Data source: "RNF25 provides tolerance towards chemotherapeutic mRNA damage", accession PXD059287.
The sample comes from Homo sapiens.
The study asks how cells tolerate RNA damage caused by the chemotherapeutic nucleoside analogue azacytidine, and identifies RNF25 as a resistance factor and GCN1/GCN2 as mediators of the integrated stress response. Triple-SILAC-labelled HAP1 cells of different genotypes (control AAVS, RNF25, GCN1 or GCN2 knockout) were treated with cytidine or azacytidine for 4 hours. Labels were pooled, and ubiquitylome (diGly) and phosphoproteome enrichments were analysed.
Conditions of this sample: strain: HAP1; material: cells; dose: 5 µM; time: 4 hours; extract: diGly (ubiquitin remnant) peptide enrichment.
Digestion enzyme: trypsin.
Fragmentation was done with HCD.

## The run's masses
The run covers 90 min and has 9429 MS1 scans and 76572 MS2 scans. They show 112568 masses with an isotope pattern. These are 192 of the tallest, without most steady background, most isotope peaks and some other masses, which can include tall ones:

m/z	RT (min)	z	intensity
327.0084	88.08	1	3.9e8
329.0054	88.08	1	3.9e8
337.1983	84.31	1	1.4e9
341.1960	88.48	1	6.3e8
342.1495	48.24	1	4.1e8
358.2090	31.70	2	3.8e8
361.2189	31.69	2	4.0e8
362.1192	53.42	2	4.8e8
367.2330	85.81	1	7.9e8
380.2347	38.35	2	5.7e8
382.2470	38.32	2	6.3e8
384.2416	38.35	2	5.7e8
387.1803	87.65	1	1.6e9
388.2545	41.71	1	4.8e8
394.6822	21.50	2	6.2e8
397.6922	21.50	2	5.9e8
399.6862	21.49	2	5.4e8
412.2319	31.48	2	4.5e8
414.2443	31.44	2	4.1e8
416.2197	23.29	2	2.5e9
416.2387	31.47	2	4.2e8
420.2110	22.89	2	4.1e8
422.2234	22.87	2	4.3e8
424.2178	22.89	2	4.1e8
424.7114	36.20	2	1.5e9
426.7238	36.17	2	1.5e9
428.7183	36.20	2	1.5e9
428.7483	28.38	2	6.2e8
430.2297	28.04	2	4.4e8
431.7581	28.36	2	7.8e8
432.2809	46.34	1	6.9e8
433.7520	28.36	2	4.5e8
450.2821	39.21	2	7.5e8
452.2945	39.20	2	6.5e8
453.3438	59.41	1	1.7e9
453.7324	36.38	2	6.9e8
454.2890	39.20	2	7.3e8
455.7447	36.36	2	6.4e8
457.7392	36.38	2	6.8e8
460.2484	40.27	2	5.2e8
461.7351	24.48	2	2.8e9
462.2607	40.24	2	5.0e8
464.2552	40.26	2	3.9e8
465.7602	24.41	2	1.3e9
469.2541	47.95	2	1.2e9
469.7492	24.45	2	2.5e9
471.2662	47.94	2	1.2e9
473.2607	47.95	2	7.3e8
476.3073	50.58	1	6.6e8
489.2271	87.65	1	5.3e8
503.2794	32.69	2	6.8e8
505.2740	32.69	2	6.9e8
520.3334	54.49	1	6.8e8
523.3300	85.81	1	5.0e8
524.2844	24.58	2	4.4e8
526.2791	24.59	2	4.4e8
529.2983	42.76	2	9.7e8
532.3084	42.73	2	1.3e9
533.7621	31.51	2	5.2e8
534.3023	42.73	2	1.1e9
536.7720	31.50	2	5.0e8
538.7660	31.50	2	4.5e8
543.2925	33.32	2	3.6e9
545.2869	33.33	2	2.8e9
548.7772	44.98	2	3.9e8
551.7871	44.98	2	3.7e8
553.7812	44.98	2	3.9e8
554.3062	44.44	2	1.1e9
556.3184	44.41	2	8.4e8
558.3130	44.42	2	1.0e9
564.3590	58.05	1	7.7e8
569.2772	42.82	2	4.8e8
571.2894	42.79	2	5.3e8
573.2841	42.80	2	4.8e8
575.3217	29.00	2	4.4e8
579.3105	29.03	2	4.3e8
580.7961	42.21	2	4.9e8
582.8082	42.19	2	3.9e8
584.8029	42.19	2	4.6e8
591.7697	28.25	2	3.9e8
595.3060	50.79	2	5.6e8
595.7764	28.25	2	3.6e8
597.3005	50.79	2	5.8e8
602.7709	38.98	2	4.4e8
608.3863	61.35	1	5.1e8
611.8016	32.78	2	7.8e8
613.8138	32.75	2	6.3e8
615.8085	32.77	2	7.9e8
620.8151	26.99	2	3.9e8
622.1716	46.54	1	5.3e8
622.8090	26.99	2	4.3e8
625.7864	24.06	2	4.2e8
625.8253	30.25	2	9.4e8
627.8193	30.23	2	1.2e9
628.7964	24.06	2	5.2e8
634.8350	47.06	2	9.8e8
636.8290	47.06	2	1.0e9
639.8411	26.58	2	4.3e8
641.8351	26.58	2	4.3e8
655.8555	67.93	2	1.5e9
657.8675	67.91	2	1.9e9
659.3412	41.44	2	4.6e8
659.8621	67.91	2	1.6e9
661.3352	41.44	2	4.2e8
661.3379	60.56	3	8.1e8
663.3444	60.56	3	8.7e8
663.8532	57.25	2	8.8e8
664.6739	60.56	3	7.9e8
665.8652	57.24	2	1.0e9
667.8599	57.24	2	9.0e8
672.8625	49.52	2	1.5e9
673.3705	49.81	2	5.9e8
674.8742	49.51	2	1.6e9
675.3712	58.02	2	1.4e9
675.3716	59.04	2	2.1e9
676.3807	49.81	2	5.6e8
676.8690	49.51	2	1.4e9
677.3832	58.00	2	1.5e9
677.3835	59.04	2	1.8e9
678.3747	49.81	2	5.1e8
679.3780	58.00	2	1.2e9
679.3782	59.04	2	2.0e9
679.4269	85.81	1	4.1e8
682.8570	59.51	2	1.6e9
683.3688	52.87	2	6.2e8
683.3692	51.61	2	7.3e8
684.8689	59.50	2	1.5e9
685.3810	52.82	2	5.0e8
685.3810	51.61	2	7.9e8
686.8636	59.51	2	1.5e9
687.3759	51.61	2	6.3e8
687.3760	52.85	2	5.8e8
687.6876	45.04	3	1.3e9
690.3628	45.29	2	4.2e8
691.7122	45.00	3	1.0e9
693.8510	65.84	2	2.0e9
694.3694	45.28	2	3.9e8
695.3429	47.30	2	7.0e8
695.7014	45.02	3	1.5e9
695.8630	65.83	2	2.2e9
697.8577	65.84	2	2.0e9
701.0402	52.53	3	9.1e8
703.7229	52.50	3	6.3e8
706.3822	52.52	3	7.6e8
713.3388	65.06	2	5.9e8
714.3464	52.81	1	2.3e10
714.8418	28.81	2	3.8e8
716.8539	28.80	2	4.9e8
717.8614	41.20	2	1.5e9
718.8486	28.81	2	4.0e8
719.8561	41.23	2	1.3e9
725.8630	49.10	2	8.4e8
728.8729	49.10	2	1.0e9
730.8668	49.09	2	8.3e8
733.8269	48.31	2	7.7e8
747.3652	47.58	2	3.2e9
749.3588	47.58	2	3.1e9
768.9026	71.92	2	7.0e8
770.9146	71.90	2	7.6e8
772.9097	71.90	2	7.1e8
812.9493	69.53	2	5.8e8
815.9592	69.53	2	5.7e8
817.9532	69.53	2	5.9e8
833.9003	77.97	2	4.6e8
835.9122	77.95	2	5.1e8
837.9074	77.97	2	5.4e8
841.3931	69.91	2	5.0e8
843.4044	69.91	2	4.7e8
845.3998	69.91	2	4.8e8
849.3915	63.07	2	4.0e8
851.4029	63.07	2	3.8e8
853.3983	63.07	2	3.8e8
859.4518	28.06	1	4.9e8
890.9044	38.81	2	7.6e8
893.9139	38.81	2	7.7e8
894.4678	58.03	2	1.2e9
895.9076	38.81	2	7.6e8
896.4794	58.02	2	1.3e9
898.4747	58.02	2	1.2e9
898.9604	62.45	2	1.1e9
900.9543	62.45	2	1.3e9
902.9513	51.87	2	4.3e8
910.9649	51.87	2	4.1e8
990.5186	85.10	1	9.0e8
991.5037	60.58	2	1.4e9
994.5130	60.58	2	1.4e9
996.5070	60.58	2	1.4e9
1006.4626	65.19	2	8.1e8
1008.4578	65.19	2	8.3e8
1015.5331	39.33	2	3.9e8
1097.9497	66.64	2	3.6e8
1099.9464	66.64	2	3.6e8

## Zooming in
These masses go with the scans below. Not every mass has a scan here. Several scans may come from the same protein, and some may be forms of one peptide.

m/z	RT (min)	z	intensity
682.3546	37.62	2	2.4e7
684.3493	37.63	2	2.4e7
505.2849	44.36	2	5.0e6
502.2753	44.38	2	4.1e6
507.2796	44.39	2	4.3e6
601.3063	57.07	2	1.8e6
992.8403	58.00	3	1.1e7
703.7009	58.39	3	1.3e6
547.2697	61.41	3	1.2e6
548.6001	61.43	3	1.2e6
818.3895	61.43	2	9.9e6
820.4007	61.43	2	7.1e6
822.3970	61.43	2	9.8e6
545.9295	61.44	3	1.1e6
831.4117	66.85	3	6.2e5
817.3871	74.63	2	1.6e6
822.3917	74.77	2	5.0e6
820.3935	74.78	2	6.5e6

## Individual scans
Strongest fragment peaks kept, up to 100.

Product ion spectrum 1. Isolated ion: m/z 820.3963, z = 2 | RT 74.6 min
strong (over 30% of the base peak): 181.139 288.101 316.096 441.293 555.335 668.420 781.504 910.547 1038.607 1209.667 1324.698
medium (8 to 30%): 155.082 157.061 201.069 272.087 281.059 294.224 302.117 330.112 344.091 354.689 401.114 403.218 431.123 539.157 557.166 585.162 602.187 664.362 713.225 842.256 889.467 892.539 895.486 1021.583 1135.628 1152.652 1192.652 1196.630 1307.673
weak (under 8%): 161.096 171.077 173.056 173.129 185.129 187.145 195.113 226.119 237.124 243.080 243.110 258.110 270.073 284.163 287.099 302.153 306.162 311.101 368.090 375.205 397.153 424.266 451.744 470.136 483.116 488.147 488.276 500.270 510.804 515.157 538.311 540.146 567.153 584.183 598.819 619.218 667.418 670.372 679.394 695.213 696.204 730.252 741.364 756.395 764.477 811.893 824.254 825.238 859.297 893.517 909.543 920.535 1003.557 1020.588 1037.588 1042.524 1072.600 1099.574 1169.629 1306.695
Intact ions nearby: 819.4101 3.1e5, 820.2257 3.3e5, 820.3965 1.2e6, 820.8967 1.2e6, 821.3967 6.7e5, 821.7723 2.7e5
Labelled peaks:
internal DG 173.056
y1 181.139
internal NQ 243.110
internal QE 258.110
internal DGN 287.099
a2 288.101
y2 294.224
b2 316.096
internal C[+125.0477]D 344.091
internal LNF 375.205
internal C[+125.0477]DG 401.114
y3-17 424.266
b3 431.123
y3 441.293
b4-18 470.136
b4 488.147
y8-18^2 510.804
internal C[+125.0477]DGN 515.157
y4-17 538.311
y4 555.335
b5-18 584.183
b5-17 585.162
b5 602.187
y5 668.420
b6-17 713.225
b6 730.252
y6-17 764.477
y6 781.504
b7-17 842.256
b7 859.297
y7-18 892.539
y7-17 893.517
y7 910.547
y8-18 1020.588
y8-17 1021.583
y8 1038.607
y9-17 1135.628
y9 1152.652
y10-17 1192.652
y10 1209.667
y11-18 1306.695
y11-17 1307.673
y11 1324.698
Interpretation: SC[+125.0477]DGNQELLNFLR[+6.0201]
P(correct): 90%
Protein: Tyrosine-protein kinase BAZ1B (BAZ1B, Q9UIG0)

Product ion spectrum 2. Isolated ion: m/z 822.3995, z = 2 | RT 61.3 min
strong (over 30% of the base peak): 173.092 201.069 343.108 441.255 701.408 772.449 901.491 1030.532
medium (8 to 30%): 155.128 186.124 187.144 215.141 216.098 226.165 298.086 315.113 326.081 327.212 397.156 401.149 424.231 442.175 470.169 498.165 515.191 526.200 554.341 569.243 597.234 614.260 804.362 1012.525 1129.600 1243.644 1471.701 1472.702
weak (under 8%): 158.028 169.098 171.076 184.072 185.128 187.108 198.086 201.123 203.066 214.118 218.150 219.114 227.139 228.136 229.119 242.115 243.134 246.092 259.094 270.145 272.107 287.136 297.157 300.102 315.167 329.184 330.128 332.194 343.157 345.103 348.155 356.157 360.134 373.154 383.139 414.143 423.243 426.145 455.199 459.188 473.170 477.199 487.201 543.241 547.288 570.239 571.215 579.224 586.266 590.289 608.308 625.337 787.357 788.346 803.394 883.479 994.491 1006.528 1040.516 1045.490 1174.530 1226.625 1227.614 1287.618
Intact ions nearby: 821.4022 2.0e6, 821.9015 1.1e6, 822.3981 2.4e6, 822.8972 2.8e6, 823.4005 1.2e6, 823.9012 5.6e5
Labelled peaks:
y1 155.128
b2 173.092
internal NV-28 186.124
internal NT-18 198.086
internal VE-28 201.123
internal NV 214.118
internal NT 216.098
internal AF 219.114
y2 226.165
internal IN 228.136
internal VE 229.119
internal EE 259.094
internal AC[+125.0477]-28 272.107
internal NTA 287.136
internal AC[+125.0477] 300.102
internal C[+125.0477]N-28 315.113
y3 327.212
internal INT 329.184
internal EEA 330.128
internal C[+125.0477]N 343.108
internal EAF 348.155
a3 373.154
b3-18 383.139
b3 401.149
internal AC[+125.0477]N 414.143
y4-18 423.243
y4-17 424.231
y4 441.255
internal C[+125.0477]NV 442.175
internal EEAF 477.199
a4 487.201
b4-17 498.165
b4 515.191
y5 554.341
internal C[+125.0477]NVE 571.215
a5 586.266
b5-17 597.234
b5 614.260
y6 701.408
y7 772.449
y8-18 883.479
y8 901.491
y9-18 1012.525
y9 1030.532
y10 1129.600
y11-17 1226.625
y11 1243.644
y12 1471.701
y12+i 1472.702
Interpretation: TAC[+125.0477]NVEEAFINTAK[+8.0142]
P(correct): 90%
Protein: Ras-related protein Rab-2B (RAB2B, Q8WUD1)

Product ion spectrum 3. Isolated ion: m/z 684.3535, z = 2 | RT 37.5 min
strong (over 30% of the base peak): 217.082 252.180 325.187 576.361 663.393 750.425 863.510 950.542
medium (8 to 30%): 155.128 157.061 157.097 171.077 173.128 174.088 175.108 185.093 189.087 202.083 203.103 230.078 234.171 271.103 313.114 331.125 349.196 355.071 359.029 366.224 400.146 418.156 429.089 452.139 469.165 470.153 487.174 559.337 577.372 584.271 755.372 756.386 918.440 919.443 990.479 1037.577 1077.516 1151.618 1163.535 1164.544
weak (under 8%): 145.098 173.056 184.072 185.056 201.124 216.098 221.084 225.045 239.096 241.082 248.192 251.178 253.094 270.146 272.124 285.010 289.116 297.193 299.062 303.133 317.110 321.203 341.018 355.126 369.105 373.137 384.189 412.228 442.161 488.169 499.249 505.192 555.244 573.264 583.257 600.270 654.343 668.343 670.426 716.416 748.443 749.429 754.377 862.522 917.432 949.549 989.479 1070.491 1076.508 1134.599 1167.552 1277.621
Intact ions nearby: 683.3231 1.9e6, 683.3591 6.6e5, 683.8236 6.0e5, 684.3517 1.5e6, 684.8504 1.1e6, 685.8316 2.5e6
Labelled peaks:
y1 155.128
internal SP-28 157.097
internal SL-28 173.128
internal NS-28 174.088
internal NS-18 184.072
internal SP 185.093
a2 189.087
internal SL 201.124
internal NS 202.083
b2 217.082
internal DN 230.078
y2-18 234.171
y2 252.180
internal NSS-18 271.103
internal SSP 272.124
internal NSS 289.116
a3 303.133
b3-18 313.114
internal DNS 317.110
internal PLN 325.187
b3 331.125
y3-17 349.196
y3 366.224
b4-18 400.146
b4 418.156
b5-17 488.169
b5 505.192
y5-17 559.337
y5 576.361
b6-18 600.270
y6 663.393
y7 750.425
y8 863.510
y9 950.542
y10 1037.577
y11-17 1134.599
y11 1151.618
Interpretation: TDNSSLSSPLNPK(+8.01)
P(correct): 99%
Protein: Tyrosine-protein kinase BAZ1B (BAZ1B, Q9UIG0)

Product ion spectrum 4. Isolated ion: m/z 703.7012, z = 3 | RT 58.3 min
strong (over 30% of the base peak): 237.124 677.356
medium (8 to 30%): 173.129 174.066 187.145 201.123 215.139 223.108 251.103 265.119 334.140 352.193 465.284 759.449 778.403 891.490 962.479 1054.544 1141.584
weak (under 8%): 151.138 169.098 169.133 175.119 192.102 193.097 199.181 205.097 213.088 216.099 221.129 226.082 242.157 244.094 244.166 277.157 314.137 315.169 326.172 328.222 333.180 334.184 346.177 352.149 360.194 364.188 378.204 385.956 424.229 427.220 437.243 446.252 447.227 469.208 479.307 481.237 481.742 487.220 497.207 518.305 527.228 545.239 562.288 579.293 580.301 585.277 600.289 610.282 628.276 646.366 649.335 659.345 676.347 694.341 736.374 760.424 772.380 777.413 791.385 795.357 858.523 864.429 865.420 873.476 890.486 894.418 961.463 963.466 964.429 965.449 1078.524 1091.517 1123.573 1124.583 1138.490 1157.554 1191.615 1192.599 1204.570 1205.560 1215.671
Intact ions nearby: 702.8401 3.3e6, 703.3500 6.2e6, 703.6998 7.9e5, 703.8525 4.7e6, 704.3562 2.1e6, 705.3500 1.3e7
Labelled peaks:
b2 169.098
y1 175.119
y4-17^2 315.169
y3 518.305
y4 646.366
y5 759.449
b8 795.357
y6 858.523
y14-17^2 864.429
b9 894.418
y16-17^2 962.479
b11 1138.490
y9 1215.671
Interpretation: APPVDDAEVDELVLQTK(+114.04)R
P(correct): 90%
Protein: Tyrosine-protein kinase BAZ1B (BAZ1B, Q9UIG0)

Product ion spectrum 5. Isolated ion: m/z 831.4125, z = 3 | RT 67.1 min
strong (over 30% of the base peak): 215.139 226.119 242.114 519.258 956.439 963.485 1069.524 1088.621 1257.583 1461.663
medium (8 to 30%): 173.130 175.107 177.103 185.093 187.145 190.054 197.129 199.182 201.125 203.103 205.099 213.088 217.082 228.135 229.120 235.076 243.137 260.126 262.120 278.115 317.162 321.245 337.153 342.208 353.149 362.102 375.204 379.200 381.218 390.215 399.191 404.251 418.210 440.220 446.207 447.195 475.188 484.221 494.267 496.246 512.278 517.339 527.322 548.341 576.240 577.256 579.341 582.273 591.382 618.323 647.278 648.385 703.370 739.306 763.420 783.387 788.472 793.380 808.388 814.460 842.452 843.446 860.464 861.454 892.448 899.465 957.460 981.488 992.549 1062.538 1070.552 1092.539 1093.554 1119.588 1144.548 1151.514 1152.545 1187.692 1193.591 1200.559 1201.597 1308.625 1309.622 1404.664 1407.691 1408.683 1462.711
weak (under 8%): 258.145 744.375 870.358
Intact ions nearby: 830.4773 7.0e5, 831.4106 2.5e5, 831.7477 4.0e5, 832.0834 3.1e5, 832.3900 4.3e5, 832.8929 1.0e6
Labelled peaks:
a2 215.139
b2 243.137
b3 342.208
y4 404.251
y5 517.339
y6 648.385
y7 763.420
y15-17^2 808.388
b6-18 842.452
b6-17 843.446
b6 860.464
y8 892.448
y9 963.485
y10 1092.539
y11 1193.591
y12 1308.625
y12+i 1309.622
y13 1407.691
y13+i 1408.683
Interpretation: EIVK(+114.04)FEPQVDTEAEDMISAVK
P(correct): 99%
Protein: Tyrosine-protein kinase BAZ1B (BAZ1B, Q9UIG0)

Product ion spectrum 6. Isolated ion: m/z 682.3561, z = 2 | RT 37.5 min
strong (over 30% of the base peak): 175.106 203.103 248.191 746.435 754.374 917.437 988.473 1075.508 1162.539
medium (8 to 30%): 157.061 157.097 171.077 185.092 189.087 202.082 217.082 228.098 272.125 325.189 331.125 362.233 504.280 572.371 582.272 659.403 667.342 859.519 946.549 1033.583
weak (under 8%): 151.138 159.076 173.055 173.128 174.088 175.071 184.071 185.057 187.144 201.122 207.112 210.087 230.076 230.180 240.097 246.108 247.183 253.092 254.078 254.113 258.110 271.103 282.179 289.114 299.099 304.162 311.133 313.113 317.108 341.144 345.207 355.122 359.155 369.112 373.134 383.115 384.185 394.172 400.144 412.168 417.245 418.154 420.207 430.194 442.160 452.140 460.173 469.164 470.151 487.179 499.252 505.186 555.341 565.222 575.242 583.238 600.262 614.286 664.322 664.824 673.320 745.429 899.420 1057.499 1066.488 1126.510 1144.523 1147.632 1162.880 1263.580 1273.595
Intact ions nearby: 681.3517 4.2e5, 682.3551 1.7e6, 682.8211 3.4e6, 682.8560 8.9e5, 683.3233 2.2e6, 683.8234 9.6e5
Compared with scan 3, the neutral mass is about 3.99 Da lighter. Recurring here: that scan's b2, b3, b4 and b5. Moved by the same mass: that scan's y1 to 151.138, y2 to 248.191, y3 to 362.233, y5 to 572.371, y6 to 659.403.
Labelled peaks:
y1 151.138
a2 189.087
b2 217.082
y2-18 230.180
y2 248.191
internal SSP-18 254.113
internal NSS-18 271.103
internal SSP 272.125
internal NSS 289.114
internal DNS-18 299.099
b3-18 313.113
internal DNS 317.108
internal PLN 325.189
b3 331.125
y3-17 345.207
y3 362.233
b4-18 400.144
b4 418.154
b5-18 487.179
b5 505.186
y5-17 555.341
y5 572.371
b6-18 600.262
y6 659.403
y7 746.435
y8 859.519
y9 946.549
y10 1033.583
y11 1147.632
Interpretation: TDNSSLSSPLNPK(+4.03)
P(correct): 99%
Protein: Tyrosine-protein kinase BAZ1B (BAZ1B, Q9UIG0)

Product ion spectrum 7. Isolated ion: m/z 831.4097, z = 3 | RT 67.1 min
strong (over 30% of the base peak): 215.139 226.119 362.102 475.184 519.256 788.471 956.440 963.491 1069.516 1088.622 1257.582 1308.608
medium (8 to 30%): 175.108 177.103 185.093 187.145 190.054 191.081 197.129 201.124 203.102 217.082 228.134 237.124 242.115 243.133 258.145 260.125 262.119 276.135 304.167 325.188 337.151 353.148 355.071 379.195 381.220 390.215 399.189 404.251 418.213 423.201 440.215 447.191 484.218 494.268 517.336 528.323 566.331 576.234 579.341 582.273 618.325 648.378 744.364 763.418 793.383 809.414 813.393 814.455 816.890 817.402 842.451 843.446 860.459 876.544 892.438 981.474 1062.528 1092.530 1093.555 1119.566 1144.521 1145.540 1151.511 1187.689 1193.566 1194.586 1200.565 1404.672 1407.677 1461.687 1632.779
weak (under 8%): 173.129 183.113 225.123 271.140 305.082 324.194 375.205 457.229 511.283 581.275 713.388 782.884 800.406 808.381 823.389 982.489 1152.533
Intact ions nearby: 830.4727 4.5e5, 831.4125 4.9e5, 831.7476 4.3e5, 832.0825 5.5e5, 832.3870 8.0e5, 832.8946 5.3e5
The same precursor as scan 5 and at about the same time. The peaks in common include scan 5's y5, y6, y8, y9, y10, y11, y12 and y13.
Labelled peaks:
a2 215.139
b2-18 225.123
b2 243.133
internal SAV 258.145
b3-18 324.194
internal PQV 325.188
y4 404.251
internal PQVD 440.215
internal DMIS 447.191
y5 517.336
internal K(+114.04)FE 519.256
b4-18 566.331
internal VK(+114.04)FE 618.325
y6 648.378
b5-18 713.388
y15-17^2 808.381
y15^2 816.890
b6-18 842.451
b6 860.459
y8 892.438
y9 963.491
y10 1092.530
y11 1193.566
y12 1308.608
y13 1407.677
y15 1632.779
Interpretation: EIVK(+114.04)FEPQVDTEAEDMISAVK
P(correct): 99%
Protein: Tyrosine-protein kinase BAZ1B (BAZ1B, Q9UIG0)

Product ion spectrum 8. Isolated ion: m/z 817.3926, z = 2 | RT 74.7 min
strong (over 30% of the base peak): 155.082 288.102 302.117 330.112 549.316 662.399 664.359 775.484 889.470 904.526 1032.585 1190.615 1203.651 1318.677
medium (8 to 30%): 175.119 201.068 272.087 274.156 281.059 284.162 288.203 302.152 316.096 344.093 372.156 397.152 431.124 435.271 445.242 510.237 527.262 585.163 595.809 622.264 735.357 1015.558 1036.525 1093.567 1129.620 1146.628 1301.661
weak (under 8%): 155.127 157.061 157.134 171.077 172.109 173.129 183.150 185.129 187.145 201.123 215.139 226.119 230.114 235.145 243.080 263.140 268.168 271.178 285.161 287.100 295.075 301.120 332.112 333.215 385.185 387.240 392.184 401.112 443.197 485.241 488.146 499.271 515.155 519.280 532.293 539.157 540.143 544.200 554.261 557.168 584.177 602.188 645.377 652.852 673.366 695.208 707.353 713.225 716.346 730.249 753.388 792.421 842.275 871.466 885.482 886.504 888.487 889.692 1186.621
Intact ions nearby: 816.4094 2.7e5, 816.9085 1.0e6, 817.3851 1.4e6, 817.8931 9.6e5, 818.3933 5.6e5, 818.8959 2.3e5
Relative to scan 1, this peptide measures about 6.01 Da lighter. Recurring here: that scan's b2, b3, b4, b5 and b6. Shifted by that mass: scan 1's y4 to 549.316, y5 to 662.399, y6 to 775.484, y7 to 904.526, y8 to 1032.585.
Labelled peaks:
y1 175.119
y2-17 271.178
internal DGN 287.100
a2 288.102
y2 288.203
b2 316.096
internal C[+125.0477]D 344.093
internal C[+125.0477]DG 401.112
b3 431.124
y3 435.271
b4 488.146
internal C[+125.0477]DGN 515.155
y4-17 532.293
y4 549.316
b5-18 584.177
b5-17 585.163
b5 602.188
y5-17 645.377
y5 662.399
b6-17 713.225
b6 730.249
y6 775.484
y7 904.526
y8-17 1015.558
y8 1032.585
y9 1146.628
y10-17 1186.621
y10 1203.651
y11-17 1301.661
y11 1318.677
Interpretation: SC[+125.0477]DGNQELLNFLR
P(correct): 90%
Protein: Tyrosine-protein kinase BAZ1B (BAZ1B, Q9UIG0)

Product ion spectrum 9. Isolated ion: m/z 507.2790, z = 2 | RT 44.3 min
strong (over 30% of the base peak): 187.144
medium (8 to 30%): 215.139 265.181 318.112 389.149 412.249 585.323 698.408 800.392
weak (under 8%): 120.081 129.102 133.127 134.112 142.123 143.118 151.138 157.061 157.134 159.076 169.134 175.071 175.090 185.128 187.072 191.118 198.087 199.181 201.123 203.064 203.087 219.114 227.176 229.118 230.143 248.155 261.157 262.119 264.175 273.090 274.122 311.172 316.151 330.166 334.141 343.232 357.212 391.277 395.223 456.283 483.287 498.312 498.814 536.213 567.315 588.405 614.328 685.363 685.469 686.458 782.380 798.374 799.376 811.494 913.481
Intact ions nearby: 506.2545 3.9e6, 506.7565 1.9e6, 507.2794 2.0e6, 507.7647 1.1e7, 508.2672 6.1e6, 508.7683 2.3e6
Labelled peaks:
a2 175.071
y1 185.128
b2 203.064
b3 316.151
y3 357.212
y4 456.283
y5-18 567.315
y5 585.323
y6 698.408
y7 811.494
Interpretation: SDLIEVATR(+10.01)
P(correct): 90%
Protein: Tyrosine-protein kinase BAZ1B (BAZ1B, Q9UIG0)

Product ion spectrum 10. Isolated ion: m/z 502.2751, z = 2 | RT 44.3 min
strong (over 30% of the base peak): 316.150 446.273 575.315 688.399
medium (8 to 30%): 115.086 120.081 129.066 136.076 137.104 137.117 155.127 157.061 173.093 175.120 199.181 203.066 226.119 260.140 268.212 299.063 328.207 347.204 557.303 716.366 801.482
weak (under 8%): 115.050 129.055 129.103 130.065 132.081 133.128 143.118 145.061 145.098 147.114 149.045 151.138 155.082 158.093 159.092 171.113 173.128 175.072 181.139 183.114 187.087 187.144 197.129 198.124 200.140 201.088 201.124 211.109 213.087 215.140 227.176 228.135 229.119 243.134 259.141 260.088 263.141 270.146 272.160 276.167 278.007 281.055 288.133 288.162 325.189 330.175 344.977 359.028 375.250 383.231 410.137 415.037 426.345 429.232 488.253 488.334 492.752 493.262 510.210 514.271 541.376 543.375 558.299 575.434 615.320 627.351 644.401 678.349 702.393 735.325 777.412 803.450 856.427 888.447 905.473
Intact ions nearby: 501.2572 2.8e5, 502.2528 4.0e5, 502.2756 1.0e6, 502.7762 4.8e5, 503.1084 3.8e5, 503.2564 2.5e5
Compared with scan 9, the neutral mass is about 10.01 Da lighter. Shared peaks include scan 9's b2 and b3. Moved by the same mass: scan 9's y1 to 175.120, y3 to 347.204, y4 to 446.273, y5 to 575.315, y6 to 688.399.
Labelled peaks:
y1-17 158.093
a2 175.072
y1 175.120
b2 203.066
y2-17 259.141
internal VAT 272.160
y2 276.167
y5^2 288.162
b3 316.150
y3-17 330.175
y3 347.204
b4 429.232
y4 446.273
y5-18 557.303
y5 575.315
y6 688.399
y7 801.482
Interpretation: SDLIEVATR
P(correct): 99%
Protein: Tyrosine-protein kinase BAZ1B (BAZ1B, Q9UIG0)

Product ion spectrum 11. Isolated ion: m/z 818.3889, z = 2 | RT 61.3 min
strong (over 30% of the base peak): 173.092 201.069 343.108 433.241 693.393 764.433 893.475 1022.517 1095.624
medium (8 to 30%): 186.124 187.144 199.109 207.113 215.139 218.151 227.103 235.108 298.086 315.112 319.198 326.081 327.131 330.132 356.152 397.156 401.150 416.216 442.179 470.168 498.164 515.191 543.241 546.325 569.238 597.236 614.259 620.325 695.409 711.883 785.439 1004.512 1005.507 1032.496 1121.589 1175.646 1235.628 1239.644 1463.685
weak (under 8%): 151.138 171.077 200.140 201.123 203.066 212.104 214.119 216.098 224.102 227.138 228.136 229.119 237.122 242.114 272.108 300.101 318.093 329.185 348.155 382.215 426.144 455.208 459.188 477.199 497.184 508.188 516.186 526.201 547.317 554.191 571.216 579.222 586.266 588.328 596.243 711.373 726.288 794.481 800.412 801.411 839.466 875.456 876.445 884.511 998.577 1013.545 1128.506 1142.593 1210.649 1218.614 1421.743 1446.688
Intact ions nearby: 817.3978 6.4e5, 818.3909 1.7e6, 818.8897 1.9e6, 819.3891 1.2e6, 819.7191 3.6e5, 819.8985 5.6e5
Against scan 2, this peptide measures about 8.02 Da lighter. Shared peaks include scan 2's b2, b3, b4 and b5. Shifted by that mass: scan 2's y2 to 218.151, y3 to 319.198, y4 to 433.241, y5 to 546.325, y6 to 693.393.
Labelled peaks:
b2 173.092
internal NV-28 186.124
y2-18 200.140
y2-17 201.123
internal NV 214.119
internal NT 216.098
y2 218.151
internal IN 228.136
internal VE 229.119
internal AC[+125.0477]-28 272.108
internal AC[+125.0477] 300.101
internal C[+125.0477]N-28 315.112
y3 319.198
internal INT 329.185
internal EEA 330.132
internal C[+125.0477]N 343.108
internal EAF 348.155
b3 401.150
y4-17 416.216
y4 433.241
internal C[+125.0477]NV 442.179
internal EEAF 477.199
b4-18 497.184
b4-17 498.164
b4 515.191
y5 546.325
internal C[+125.0477]NVE 571.216
a5 586.266
b5-17 597.236
b5 614.259
y6 693.393
y7 764.433
y8-18 875.456
y8-17 876.445
y8 893.475
y9-18 1004.512
y9-18+i 1005.507
y9 1022.517
y10 1121.589
y11 1235.628
y12 1463.685
Interpretation: TAC[+125.0477]NVEEAFINTAK
P(correct): 90%
Protein: Ras-related protein Rab-2B (RAB2B, Q8WUD1)

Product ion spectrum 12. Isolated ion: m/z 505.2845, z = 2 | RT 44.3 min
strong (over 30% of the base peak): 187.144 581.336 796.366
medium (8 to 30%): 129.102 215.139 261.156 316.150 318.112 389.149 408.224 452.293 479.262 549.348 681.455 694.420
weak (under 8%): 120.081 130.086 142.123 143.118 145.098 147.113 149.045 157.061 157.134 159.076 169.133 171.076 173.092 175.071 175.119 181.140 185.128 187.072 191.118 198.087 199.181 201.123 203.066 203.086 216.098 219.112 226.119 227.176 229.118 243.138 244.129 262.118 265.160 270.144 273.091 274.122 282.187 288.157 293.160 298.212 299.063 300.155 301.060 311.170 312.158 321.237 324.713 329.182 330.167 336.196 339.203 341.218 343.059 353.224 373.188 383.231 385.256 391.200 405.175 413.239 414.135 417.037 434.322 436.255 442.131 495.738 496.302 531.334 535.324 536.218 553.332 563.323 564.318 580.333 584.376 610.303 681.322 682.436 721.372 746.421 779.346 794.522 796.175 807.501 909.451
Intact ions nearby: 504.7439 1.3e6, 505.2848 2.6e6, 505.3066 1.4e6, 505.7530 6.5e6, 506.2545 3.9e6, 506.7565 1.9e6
Compared with scan 10, the neutral mass is about 6.02 Da heavier. Recurring here: that scan's b2 and b3. Shifted by that mass: that scan's y1 to 181.140, y2 to 282.187, y3 to 353.224, y4 to 452.293, y5 to 581.336.
Labelled peaks:
a2 175.071
y1 181.140
b2 203.066
y2-17 265.160
y2 282.187
a3 288.157
internal EVA 300.155
b3 316.150
y3-17 336.196
y6-17^2 339.203
y3 353.224
internal IEVA 413.239
y4 452.293
y5-18 563.323
y5 581.336
y6 694.420
y7 807.501
Interpretation: SDLIEVATR(+6.02)
P(correct): 99%
Protein: Tyrosine-protein kinase BAZ1B (BAZ1B, Q9UIG0)

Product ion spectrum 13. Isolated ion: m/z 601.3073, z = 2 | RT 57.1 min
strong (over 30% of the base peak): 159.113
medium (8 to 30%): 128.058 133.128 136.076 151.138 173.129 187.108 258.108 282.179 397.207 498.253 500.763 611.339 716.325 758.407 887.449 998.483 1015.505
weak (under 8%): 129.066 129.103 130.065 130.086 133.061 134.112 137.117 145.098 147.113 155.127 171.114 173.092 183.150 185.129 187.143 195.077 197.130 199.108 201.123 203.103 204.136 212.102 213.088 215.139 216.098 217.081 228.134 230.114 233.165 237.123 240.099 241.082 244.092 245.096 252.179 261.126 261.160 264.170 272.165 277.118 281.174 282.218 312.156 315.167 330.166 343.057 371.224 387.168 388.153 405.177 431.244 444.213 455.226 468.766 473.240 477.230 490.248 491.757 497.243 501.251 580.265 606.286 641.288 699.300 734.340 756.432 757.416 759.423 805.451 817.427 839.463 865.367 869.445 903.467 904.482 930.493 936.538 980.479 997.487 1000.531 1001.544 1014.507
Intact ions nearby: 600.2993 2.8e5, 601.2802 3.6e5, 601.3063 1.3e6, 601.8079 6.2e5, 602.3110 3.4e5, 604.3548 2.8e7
Labelled peaks:
y1-18 133.128
y1-17 134.112
y1 151.138
a2 159.113
b2 187.108
internal LT-28 187.143
internal LT-18 197.130
internal LT 215.139
internal TD 217.081
internal VQ 228.134
internal QE-28 230.114
internal FL-28 233.165
internal QE-18 240.099
internal QE 258.108
internal FL 261.160
y2-18 264.170
internal EF 277.118
y2 282.179
internal LTD-18 312.156
b3 315.167
internal LTD 330.166
internal QEF-18 387.168
y3 397.207
internal QEF 405.177
b4 444.213
y4 498.253
y5 611.339
y6 758.407
y7-18 869.445
y7 887.449
y8-17 998.483
y8 1015.505
Interpretation: SVQEFLTDMK(+4.03)
P(correct): 99%
Protein: Tyrosine-protein kinase BAZ1B (BAZ1B, Q9UIG0)

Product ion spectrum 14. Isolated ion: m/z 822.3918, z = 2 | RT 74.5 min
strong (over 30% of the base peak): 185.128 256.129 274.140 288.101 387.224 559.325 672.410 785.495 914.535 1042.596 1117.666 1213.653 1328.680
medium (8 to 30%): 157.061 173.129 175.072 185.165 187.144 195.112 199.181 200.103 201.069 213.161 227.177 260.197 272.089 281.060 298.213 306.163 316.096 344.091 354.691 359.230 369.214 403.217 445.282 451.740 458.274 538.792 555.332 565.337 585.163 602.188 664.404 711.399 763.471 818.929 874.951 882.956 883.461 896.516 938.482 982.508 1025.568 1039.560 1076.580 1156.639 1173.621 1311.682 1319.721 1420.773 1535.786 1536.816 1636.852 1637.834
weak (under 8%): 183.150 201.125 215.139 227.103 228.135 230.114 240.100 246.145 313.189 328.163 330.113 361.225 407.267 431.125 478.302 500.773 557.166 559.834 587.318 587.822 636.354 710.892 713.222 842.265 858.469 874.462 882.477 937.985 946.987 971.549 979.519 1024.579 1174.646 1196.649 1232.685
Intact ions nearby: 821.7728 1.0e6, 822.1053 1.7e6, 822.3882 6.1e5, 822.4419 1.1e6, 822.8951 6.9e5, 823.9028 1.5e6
Compared with scan 8, this peptide measures about 10.00 Da heavier. Recurring here: that scan's b2, b3 and b5. Moved by the same mass: that scan's y4 to 559.325, y5 to 672.410, y6 to 785.495, y7 to 914.535, y8 to 1042.596.
Labelled peaks:
y1 185.128
a2 288.101
y2 298.213
b2 316.096
b3 431.125
y3 445.282
y4 559.325
b5-17 585.163
b5 602.188
y5 672.410
b6-17 713.222
y6 785.495
b7-17 842.265
y7 914.535
y8-18 1024.579
y8-17 1025.568
y8 1042.596
y9 1156.639
y10 1213.653
y11 1328.680
Interpretation: SC[+125.0477]DGNQELLNFLR[+10.0083]
P(correct): 90%
Protein: Tyrosine-protein kinase BAZ1B (BAZ1B, Q9UIG0)

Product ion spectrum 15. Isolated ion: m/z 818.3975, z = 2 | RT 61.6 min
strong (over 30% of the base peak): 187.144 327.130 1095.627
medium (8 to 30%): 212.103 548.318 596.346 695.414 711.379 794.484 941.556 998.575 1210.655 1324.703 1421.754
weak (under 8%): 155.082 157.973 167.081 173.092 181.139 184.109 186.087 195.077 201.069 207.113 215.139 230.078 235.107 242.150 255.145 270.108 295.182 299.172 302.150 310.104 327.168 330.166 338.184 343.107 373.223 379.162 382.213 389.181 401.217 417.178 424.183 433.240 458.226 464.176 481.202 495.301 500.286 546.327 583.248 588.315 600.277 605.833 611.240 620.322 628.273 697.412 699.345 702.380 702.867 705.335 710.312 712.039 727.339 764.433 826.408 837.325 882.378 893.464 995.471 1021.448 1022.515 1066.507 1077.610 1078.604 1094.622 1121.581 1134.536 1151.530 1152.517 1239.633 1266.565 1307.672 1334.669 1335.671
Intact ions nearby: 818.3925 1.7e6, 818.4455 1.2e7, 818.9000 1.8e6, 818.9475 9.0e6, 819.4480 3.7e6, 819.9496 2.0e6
The same precursor as scan 11 and at about the same time. The peaks in common include scan 11's b2, y4, y5, y7, y8, y9 and y10.
Labelled peaks:
b2-18 155.082
b2 173.092
y4 433.240
y5 546.327
y7 764.433
y8 893.464
y9 1022.515
y10 1121.581
Interpretation: TAC[+125.0477]NVEEAFINTAK
P(correct): 90%
Protein: Ras-related protein Rab-2B (RAB2B, Q8WUD1)

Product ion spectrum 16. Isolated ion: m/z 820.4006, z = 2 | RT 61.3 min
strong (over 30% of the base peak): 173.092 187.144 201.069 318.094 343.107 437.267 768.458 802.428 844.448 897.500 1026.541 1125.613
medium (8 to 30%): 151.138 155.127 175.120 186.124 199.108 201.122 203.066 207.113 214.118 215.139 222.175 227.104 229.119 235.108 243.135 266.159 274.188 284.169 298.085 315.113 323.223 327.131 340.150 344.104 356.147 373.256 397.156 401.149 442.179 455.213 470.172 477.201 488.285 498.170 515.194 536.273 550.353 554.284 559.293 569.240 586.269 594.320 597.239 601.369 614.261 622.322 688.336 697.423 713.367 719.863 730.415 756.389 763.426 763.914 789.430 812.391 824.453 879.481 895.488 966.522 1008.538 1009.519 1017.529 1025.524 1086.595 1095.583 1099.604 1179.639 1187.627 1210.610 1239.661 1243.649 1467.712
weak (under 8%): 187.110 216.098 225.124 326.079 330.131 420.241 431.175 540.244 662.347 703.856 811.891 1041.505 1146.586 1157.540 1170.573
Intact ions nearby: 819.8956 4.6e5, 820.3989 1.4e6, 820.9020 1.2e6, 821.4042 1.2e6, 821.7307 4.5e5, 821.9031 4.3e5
Compared with scan 11, the neutral mass is about 4.02 Da heavier. Recurring here: scan 11's b2, b3, b4 and b5. Shifted by that mass: scan 11's y2 to 222.175, y3 to 323.223, y4 to 437.267, y5 to 550.353, y6 to 697.423.
Labelled peaks:
y1 151.138
b2 173.092
y2 222.175
y3 323.223
internal EEA 330.131
b3 401.149
y4-17 420.241
y4 437.267
internal C[+125.0477]NV 442.179
internal EEAF 477.201
b4-17 498.170
b4 515.194
y5 550.353
a5 586.269
b5-17 597.239
b5 614.261
y6 697.423
y7 768.458
precursor-17^2 811.891
precursor-17^2+i 812.391
y8-18 879.481
y8 897.500
y9-18 1008.538
y9-17 1009.519
y9 1026.541
y10 1125.613
y11 1239.661
y12 1467.712
Interpretation: TAC[+125.0477]NVEEAFINTAK[+4.0251]
P(correct): 90%
Protein: Ras-related protein Rab-2B (RAB2B, Q8WUD1)

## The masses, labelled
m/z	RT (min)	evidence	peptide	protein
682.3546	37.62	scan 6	TDNSSLSSPLNPK(+4.03)	BAZ1B
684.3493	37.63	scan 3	TDNSSLSSPLNPK(+8.01)	BAZ1B
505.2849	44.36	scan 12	SDLIEVATR(+6.02)	BAZ1B
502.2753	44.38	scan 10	SDLIEVATR	BAZ1B
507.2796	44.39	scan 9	SDLIEVATR(+10.01)	BAZ1B
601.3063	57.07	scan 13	SVQEFLTDMK(+4.03)	BAZ1B
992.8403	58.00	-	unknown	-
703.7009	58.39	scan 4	APPVDDAEVDELVLQTK(+114.04)R	BAZ1B
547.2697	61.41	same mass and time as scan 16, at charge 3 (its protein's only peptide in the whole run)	TAC[+125.0477]NVEEAFINTAK[+4.0251]	RAB2B (rests on one peptide)
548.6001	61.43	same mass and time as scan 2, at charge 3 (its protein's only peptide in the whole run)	TAC[+125.0477]NVEEAFINTAK[+8.0142]	RAB2B (rests on one peptide)
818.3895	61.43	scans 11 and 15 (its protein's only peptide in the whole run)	TAC[+125.0477]NVEEAFINTAK	RAB2B (rests on one peptide)
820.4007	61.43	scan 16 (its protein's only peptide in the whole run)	TAC[+125.0477]NVEEAFINTAK[+4.0251]	RAB2B (rests on one peptide)
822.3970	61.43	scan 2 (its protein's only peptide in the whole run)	TAC[+125.0477]NVEEAFINTAK[+8.0142]	RAB2B (rests on one peptide)
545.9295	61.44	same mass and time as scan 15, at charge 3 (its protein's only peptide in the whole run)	TAC[+125.0477]NVEEAFINTAK	RAB2B (rests on one peptide)
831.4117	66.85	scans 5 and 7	EIVK(+114.04)FEPQVDTEAEDMISAVK	BAZ1B
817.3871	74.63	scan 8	SC[+125.0477]DGNQELLNFLR	BAZ1B
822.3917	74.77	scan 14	SC[+125.0477]DGNQELLNFLR[+10.0083]	BAZ1B
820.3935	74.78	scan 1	SC[+125.0477]DGNQELLNFLR[+6.0201]	BAZ1B

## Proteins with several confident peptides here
- Scans 1, 3, 4, 5, 6, 7, 8, 9, 10, 12, 13 and 14: 6 peptides of Tyrosine-protein kinase BAZ1B (BAZ1B, Q9UIG0). These scans cover residues 323-335, 823-843, 1044-1065, 1319-1336 and 1400-1409 of its 1483 residues.